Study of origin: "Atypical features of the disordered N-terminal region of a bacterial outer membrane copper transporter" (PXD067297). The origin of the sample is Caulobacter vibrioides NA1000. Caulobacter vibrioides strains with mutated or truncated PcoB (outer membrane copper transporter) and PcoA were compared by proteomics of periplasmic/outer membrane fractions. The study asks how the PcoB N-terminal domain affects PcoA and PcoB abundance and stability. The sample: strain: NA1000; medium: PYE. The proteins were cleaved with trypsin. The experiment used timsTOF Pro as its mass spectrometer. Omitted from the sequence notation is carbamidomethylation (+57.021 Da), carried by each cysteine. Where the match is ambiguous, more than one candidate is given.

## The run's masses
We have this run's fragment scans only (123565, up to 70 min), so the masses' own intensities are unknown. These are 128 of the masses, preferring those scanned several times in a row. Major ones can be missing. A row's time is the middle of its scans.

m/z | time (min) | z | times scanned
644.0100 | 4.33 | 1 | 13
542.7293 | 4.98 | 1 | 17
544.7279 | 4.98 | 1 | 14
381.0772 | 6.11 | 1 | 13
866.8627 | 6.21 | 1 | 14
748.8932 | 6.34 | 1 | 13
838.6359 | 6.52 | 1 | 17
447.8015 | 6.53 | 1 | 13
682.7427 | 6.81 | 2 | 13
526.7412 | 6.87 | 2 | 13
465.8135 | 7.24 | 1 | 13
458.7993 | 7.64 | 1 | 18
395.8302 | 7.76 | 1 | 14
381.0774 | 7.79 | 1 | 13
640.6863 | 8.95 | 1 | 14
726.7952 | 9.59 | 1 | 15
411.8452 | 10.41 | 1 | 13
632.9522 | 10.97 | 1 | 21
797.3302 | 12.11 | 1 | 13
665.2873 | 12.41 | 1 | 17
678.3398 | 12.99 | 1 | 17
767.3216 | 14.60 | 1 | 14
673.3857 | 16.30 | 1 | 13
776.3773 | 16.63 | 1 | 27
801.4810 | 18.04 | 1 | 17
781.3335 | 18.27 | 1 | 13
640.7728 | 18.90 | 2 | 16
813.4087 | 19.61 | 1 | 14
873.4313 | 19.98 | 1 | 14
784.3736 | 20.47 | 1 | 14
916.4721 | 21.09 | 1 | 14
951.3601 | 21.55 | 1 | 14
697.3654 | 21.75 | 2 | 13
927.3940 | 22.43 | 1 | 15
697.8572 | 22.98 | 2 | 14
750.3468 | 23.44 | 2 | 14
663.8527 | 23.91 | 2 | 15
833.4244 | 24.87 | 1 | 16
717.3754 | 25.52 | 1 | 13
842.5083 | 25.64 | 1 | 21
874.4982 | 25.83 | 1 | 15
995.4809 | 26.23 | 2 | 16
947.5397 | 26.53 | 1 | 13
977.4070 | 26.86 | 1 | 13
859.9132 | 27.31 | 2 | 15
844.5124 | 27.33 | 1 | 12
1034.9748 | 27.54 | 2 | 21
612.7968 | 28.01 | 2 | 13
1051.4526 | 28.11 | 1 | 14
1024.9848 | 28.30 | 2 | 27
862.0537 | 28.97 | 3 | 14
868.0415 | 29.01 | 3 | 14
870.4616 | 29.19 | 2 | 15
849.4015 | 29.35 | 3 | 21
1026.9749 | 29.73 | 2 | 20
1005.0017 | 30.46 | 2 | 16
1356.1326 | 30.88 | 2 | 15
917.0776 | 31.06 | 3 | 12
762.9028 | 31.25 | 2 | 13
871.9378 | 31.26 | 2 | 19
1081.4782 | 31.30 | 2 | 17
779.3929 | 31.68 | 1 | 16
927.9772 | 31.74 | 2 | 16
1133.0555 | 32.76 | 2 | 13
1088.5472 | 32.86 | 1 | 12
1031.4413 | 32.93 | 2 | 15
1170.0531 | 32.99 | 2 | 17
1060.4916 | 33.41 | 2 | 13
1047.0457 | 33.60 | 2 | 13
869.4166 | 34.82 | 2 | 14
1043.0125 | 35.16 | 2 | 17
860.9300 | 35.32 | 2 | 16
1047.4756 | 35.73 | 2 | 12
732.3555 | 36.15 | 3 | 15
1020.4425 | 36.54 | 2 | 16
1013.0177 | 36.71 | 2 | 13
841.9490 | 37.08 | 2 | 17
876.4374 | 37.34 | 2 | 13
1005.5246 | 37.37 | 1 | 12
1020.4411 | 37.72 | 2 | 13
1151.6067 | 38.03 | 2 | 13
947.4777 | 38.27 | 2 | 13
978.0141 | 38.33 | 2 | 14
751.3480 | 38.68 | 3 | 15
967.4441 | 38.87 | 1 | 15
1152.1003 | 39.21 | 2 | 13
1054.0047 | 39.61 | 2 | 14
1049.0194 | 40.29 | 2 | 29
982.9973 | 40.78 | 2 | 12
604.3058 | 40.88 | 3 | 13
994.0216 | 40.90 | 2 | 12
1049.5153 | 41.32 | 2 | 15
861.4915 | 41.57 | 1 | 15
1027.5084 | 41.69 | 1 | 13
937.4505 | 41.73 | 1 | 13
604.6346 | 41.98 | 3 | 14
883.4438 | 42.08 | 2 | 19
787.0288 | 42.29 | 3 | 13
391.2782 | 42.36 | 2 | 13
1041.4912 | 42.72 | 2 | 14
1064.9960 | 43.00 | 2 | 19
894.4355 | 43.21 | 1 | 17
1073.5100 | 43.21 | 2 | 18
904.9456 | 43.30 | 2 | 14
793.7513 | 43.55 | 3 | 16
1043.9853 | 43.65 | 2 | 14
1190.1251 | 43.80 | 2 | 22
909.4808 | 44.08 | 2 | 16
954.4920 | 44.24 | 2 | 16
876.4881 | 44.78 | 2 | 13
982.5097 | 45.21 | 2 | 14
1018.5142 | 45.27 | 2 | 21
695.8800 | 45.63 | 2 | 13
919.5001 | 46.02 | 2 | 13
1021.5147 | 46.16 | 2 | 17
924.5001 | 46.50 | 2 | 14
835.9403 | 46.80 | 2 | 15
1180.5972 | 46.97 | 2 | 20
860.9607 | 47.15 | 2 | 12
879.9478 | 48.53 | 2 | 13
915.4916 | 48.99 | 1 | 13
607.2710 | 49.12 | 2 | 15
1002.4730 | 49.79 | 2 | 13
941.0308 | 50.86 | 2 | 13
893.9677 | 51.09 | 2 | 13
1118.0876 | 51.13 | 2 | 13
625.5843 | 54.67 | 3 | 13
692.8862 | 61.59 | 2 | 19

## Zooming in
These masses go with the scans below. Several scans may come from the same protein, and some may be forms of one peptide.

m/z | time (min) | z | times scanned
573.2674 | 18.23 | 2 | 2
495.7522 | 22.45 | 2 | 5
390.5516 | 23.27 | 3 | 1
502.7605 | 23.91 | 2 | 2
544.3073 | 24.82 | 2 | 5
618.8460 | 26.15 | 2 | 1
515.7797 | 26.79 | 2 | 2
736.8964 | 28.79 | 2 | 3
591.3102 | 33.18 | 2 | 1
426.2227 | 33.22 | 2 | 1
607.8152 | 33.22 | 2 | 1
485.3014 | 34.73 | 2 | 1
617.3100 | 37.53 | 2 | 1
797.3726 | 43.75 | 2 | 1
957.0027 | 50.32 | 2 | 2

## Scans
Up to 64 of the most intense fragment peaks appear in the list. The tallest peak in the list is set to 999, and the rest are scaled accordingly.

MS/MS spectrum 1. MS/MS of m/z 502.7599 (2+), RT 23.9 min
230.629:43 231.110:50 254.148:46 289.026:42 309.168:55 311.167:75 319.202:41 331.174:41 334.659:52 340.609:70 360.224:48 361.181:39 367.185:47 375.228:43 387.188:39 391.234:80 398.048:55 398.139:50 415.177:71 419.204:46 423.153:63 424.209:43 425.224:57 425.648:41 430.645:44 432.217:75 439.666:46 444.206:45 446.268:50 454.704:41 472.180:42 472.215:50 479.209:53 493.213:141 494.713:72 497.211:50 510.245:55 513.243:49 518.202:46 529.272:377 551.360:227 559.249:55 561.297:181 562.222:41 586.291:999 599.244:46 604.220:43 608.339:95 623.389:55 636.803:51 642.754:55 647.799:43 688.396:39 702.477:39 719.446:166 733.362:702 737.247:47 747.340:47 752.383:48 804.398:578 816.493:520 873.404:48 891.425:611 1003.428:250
Candidates:
- ISAFGPAGER | confident, 99%
Annotated peaks: 361.181 y3, 432.217 y4, 529.272 y5, 586.291 y6, 733.362 y7, 367.185 y7++, 804.398 y8, 891.425 y9, 873.404 y9-H2O, 254.148 b3-H2O

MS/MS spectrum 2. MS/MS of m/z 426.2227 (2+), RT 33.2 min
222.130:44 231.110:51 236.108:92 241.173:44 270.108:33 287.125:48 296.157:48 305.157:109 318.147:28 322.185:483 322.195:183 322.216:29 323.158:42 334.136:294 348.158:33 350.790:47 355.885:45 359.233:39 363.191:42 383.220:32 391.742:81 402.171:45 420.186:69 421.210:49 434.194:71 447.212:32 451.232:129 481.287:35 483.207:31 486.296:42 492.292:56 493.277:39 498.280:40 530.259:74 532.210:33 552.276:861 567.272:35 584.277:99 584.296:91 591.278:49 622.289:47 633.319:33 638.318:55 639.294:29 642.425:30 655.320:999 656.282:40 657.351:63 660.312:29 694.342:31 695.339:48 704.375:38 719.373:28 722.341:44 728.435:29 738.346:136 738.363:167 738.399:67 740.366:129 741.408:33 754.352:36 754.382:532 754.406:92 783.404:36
Candidates:
- PVAFDFR | fairly confident, 95%
Annotated peaks: 322.185 y2, 584.277 y4, 655.320 y5, 754.382 y6, 530.259 b5, 305.157 y2-NH3, 420.186 y3-NH3, 334.136 internal-AFD

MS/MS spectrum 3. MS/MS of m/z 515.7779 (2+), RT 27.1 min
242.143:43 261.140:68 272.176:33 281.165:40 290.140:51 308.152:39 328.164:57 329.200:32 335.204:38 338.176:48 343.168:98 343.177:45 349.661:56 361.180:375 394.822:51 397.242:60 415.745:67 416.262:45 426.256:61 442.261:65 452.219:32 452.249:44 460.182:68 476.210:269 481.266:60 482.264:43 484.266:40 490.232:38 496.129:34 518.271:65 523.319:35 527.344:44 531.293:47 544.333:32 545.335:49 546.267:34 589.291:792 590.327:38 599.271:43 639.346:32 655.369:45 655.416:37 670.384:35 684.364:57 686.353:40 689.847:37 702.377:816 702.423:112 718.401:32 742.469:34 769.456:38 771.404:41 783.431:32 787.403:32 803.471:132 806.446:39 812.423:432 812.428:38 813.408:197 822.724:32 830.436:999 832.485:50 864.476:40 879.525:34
Candidates:
- TVQLLDADR | confident, 99%
Annotated peaks: 290.140 y2, 361.180 y3, 476.210 y4, 589.291 y5, 702.377 y6, 830.436 y7, 442.261 b4, 670.384 b6, 343.177 y3-H2O, 684.364 y6-H2O, 812.428 y7-H2O, 813.408 y7-NH3

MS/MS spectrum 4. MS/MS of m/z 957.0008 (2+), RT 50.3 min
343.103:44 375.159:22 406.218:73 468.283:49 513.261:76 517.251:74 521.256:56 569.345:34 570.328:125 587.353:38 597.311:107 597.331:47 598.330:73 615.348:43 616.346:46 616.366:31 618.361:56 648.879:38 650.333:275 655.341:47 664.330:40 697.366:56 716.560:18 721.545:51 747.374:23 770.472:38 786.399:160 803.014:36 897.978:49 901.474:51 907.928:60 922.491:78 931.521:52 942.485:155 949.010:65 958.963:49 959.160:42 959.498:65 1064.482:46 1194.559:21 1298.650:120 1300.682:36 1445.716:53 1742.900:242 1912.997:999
Candidates:
- GLPISFPGTTGVPAPMTGGR | fairly confident, 90%
Annotated peaks: 521.256 y5, 786.399 y8, 942.485 y10, 1298.650 y14, 1445.716 y15, 1742.900 y18, 468.283 b5, 615.348 b6, 513.261 y11-H2O++, 597.331 b6-H2O, 587.353 a6, 1912.997 p

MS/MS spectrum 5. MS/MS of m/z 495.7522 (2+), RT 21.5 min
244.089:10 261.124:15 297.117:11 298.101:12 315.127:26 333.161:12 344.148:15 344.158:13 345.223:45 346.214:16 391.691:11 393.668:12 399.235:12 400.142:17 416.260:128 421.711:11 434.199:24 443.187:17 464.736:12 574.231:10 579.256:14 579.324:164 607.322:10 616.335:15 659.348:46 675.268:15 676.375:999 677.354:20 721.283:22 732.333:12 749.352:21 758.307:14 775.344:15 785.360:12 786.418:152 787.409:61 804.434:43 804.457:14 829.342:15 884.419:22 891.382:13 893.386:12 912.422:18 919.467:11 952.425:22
Candidates:
- ADQPYAGLR | confident, 99%
Annotated peaks: 345.223 y3, 416.260 y4, 579.324 y5, 676.375 y6, 804.434 y7, 919.467 y8, 315.127 b3, 399.235 y4-NH3, 659.348 y6-NH3, 787.409 y7-NH3, 297.117 b3-H2O, 298.101 b3-NH3, 261.124 internal-PY

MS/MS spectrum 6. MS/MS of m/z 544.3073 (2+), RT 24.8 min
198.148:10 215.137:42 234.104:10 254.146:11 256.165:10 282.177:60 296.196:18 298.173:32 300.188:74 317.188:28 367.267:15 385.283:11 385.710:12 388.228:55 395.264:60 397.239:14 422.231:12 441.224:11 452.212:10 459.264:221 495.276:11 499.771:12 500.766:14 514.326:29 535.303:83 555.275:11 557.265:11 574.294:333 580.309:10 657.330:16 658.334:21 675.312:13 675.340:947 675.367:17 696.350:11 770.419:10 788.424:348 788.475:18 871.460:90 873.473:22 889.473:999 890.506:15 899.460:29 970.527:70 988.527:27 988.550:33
Candidates:
- VVTLTDAAAAR | confident, 99%
Annotated peaks: 317.188 y3, 388.228 y4, 459.264 y5, 574.294 y6, 675.340 y7, 788.424 y8, 889.473 y9, 988.550 y10, 300.188 b3, 514.326 b5, 557.265 y6-NH3, 657.330 y7-H2O, 770.419 y8-H2O, 385.710 y8-H2O++, 871.460 y9-H2O, 970.527 y10-H2O, 282.177 b3-H2O, 395.264 b4-H2O, 535.303 p-H2O++, 215.137 internal-TL

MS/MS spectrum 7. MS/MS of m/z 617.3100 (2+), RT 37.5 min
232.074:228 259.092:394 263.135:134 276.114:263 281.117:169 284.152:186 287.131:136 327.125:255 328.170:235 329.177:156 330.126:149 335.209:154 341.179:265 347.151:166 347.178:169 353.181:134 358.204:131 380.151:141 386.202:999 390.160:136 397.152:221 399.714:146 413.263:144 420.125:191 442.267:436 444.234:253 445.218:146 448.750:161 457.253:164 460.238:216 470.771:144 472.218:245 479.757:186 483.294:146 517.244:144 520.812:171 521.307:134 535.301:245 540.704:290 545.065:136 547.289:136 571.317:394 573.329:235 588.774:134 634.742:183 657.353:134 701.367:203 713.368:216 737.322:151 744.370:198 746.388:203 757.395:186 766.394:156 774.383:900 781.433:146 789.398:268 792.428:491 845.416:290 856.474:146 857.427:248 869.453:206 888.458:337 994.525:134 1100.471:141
Candidates:
- VSGAAMSGLLAQE | confident, 99%
Annotated peaks: 276.114 y2, 347.151 y3, 460.238 y4, 573.329 y5, 386.202 b5, 517.244 b6, 774.383 b9, 259.092 y2-NH3, 330.126 y3-NH3, 869.453 b10-H2O, 358.204 a5, 746.388 a9

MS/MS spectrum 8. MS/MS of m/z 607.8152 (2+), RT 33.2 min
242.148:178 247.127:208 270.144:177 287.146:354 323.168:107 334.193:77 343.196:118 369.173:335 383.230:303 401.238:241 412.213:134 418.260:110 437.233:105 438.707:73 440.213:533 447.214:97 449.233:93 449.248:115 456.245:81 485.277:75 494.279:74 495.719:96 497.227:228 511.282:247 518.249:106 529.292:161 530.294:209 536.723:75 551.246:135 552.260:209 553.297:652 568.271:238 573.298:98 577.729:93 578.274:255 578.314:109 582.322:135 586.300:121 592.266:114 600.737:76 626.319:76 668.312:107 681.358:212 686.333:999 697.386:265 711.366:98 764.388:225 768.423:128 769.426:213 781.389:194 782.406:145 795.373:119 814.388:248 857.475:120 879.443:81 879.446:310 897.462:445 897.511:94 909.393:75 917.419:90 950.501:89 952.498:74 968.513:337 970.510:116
Candidates:
- SVTIQPAAEALD | confident, 99%
Annotated peaks: 247.127 y2, 447.214 y4, 518.249 y5, 686.333 y7, 814.388 y8, 401.238 b4, 529.292 b5, 697.386 b7, 768.423 b8, 897.462 b9, 968.513 b10, 668.312 y7-H2O, 270.144 b3-H2O, 383.230 b4-H2O, 511.282 b5-H2O, 879.446 b9-H2O, 950.501 b10-H2O, 343.196 internal-TIQ, 369.173 internal-PAAE, 440.213 internal-PAAEA, 553.297 internal-PAAEAL

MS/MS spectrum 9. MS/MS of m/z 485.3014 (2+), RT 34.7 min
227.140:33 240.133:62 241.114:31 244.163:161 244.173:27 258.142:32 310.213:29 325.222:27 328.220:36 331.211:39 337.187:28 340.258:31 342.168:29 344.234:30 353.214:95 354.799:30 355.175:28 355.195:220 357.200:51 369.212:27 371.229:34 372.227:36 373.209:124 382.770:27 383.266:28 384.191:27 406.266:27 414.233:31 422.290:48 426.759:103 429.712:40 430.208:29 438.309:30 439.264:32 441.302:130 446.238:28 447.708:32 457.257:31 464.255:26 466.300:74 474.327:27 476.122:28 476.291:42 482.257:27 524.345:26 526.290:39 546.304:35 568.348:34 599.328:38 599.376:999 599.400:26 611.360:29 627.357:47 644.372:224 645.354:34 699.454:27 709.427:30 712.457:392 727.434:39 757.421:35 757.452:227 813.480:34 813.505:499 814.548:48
Candidates:
- GVTILIEPK | confident, 98%
Annotated peaks: 244.163 y2, 373.209 y3, 599.376 y5, 712.457 y6, 813.505 y7, 258.142 b3, 371.229 b4, 227.140 y2-NH3, 355.195 y3-H2O, 240.133 b3-H2O, 353.214 b4-H2O, 466.300 b5-H2O, 476.291 p-H2O++, 310.213 internal-TIL-H2O, 328.220 internal-TIL, 340.258 internal-ILI, 441.302 internal-TILI

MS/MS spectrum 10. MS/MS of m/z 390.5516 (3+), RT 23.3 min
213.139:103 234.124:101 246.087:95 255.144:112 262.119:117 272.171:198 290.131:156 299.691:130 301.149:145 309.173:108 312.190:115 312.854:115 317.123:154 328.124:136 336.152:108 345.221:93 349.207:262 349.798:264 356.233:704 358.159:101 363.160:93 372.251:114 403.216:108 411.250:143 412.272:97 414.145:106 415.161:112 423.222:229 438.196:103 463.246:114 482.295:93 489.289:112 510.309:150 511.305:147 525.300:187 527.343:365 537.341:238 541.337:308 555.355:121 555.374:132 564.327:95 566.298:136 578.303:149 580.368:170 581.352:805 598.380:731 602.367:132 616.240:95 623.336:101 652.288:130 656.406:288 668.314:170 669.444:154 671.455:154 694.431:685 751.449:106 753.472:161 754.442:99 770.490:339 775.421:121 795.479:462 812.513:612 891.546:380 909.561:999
Candidates:
- MEPTIAVRPR | confident, 99%
Annotated peaks: 272.171 y2, 527.343 y4, 598.380 y5, 299.691 y5++, 356.233 y6++, 812.513 y7, 909.561 y8, 255.144 y2-NH3, 411.250 y3-NH3, 510.309 y4-NH3, 581.352 y5-NH3, 694.431 y6-NH3, 795.479 y7-NH3, 891.546 y8-H2O, 312.190 internal-PTI, 482.295 internal-PTIAV

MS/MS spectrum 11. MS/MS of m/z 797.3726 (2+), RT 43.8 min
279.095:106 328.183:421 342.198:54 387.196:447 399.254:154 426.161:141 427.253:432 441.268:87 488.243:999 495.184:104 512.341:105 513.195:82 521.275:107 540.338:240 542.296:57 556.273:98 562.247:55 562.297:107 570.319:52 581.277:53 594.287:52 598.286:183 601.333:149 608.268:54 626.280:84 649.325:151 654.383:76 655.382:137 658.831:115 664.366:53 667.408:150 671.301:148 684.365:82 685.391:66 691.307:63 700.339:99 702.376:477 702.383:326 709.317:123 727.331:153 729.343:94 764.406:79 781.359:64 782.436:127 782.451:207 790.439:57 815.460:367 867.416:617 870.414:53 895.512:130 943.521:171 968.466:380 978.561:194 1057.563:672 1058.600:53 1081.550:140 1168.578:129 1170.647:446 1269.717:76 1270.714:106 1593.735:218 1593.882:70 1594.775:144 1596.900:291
Candidates:
- YDFSLTPVDHLSAE | confident, 99%
Annotated peaks: 556.273 y5, 671.301 y6, 867.416 y8, 968.466 y9, 1081.550 y10, 1168.578 y11, 279.095 b2, 426.161 b3, 513.195 b4, 626.280 b5, 727.331 b6, 649.325 y12-H2O++, 495.184 b4-H2O, 608.268 b5-H2O, 709.317 b6-H2O, 598.286 a5, 1593.735 p, 562.297 internal-PVDHL

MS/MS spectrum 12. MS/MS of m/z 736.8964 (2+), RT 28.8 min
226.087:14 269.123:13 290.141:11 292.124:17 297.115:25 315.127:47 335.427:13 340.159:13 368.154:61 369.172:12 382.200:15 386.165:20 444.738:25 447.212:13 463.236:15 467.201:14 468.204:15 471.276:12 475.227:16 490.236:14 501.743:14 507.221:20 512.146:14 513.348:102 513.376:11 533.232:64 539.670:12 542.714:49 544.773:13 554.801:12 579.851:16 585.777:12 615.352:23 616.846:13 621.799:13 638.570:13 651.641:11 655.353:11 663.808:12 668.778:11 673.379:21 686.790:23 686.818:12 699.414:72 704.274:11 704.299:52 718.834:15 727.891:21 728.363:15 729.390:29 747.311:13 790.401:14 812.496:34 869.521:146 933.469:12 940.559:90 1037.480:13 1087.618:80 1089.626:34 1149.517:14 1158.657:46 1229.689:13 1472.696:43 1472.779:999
Candidates:
- ENAAFAGLADKPIR | confident, 99%
Annotated peaks: 513.348 y4, 699.414 y6, 812.496 y7, 869.521 y8, 940.559 y9, 1087.618 y10, 1158.657 y11, 1229.689 y12, 615.352 y12++, 315.127 b3, 386.165 b4, 533.232 b5, 544.773 b11++, 297.115 b3-H2O, 368.154 b4-H2O, 727.891 p-H2O++, 1472.779 p

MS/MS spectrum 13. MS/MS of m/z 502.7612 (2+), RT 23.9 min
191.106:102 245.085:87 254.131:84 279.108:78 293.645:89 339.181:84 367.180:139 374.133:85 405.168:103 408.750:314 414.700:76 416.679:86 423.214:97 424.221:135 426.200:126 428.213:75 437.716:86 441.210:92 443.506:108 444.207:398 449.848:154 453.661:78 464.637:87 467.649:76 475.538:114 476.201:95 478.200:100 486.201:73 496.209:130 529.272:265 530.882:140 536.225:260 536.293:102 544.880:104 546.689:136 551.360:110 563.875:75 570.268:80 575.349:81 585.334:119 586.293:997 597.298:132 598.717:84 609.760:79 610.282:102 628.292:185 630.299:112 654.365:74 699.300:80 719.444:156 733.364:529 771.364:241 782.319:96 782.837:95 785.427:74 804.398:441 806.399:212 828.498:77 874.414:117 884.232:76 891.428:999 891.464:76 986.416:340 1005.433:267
The same precursor as scan 1 and at about the same time. Recurring here: that scan's y5, y6, y7, y7++, y8 and y9.
Candidates:
- ISAFGPAGER | confident, 99%
Annotated peaks: 529.272 y5, 586.293 y6, 733.364 y7, 367.180 y7++, 804.398 y8, 891.428 y9

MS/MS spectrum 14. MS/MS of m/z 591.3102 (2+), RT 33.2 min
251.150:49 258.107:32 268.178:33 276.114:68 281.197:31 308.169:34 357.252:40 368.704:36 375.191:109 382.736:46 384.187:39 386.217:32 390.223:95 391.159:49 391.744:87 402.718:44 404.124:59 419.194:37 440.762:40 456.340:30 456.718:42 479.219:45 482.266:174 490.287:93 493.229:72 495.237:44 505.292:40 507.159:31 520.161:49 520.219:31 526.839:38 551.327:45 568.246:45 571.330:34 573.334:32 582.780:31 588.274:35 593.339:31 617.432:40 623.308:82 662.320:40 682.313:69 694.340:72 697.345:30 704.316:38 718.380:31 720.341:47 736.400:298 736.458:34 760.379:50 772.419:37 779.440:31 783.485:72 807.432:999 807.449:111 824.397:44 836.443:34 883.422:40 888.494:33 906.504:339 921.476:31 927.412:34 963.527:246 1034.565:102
Candidates:
- LHGLSDLAVGAE | confident, 99%
Annotated peaks: 375.191 y4, 251.150 b2, 308.169 b3, 623.308 b6, 736.400 b7, 368.704 b7++, 807.432 b8, 906.504 b9, 963.527 b10, 482.266 b10++, 1034.565 b11, 258.107 y3-H2O, 718.380 b7-H2O, 888.494 b9-H2O, 779.440 a8

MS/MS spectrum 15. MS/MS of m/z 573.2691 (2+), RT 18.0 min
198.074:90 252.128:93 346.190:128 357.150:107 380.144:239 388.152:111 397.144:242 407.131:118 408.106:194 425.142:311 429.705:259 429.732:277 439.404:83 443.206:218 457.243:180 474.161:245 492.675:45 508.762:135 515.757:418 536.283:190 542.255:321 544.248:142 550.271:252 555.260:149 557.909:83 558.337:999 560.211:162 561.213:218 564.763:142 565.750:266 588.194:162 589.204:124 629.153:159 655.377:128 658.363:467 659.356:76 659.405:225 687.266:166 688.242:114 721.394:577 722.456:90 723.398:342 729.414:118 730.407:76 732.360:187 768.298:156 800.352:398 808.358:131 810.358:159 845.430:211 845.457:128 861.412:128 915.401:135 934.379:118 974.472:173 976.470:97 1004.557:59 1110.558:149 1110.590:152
Candidates:
- DGDHYVINGR | confident, 99%
Annotated peaks: 346.190 y3, 558.337 y5, 721.394 y6, 429.732 y7++, 515.757 y9++, 425.142 b4, 588.194 b5, 687.266 b6, 800.352 b7, 407.131 b4-H2O, 397.144 a4, 560.211 a5, 564.763 p-NH3++

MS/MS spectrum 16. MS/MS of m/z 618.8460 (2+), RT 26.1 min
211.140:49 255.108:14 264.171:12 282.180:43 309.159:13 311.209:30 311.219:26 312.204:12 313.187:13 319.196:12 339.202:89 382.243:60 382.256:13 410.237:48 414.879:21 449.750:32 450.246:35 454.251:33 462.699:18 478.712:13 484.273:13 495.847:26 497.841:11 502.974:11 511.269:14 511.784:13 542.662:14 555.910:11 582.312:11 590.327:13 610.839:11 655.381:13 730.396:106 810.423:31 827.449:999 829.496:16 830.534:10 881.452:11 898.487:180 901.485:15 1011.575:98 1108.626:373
Candidates:
- GAPLAPIYHAAR | confident, 99%
Annotated peaks: 454.251 y4, 730.396 y6, 827.449 y7, 898.487 y8, 449.750 y8++, 1011.575 y9, 1108.626 y10, 590.327 y11++, 339.202 b4, 410.237 b5, 810.423 y7-NH3, 881.452 y8-NH3, 311.209 a4, 382.243 a5, 282.180 internal-APL, 511.269 internal-PIYH, 655.381 internal-PLAPIY

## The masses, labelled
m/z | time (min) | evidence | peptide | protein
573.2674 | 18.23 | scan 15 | DGDHYVINGR | Acyl-CoA dehydrogenase (A0A0H3C5E8)
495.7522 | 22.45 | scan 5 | ADQPYAGLR | HesB protein family (A0A0H3C942)
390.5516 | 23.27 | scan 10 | MEPTIAVRPR | HesB protein family (A0A0H3C942)
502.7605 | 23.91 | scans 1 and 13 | ISAFGPAGER | anmK
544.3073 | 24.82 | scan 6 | VVTLTDAAAAR | HesB protein family (A0A0H3C942)
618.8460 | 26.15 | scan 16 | GAPLAPIYHAAR | anmK
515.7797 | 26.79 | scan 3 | TVQLLDADR | anmK
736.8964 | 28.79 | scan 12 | ENAAFAGLADKPIR | Methyltransferase (A0A0H3C7H4)
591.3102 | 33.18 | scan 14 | LHGLSDLAVGAE | Conserved hypothetical membrane protein (A0A0H3C6E7)
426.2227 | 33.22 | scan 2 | PVAFDFR | anmK
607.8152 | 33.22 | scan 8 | SVTIQPAAEALD | HesB protein family (A0A0H3C942)
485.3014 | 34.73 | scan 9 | GVTILIEPK | HesB protein family (A0A0H3C942)
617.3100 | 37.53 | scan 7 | VSGAAMSGLLAQE | Methyltransferase (A0A0H3C7H4)
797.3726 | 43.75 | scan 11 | YDFSLTPVDHLSAE | anmK
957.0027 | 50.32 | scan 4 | GLPISFPGTTGVPAPMTGGR | anmK

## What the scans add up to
- Scans 1, 2, 3, 4, 11, 13 and 16: 6 peptides of Anhydro-N-acetylmuramic acid kinase (anmK, Q9A757). These scans cover residues 27-36, 118-126, 134-140, 150-161, 252-265 and 345-364 of its 371 residues.
- Scans 5, 6, 8, 9 and 10: 5 peptides of HesB protein family (CCNA_01934, A0A0H3C942). These scans cover residues 4-13, 19-29, 37-45, 77-85 and 122-133 of its 133 residues.
- Scans 7 and 12: 2 peptides of Methyltransferase (CCNA_01246, A0A0H3C7H4). These scans cover residues 170-183 and 255-267 of its 303 residues.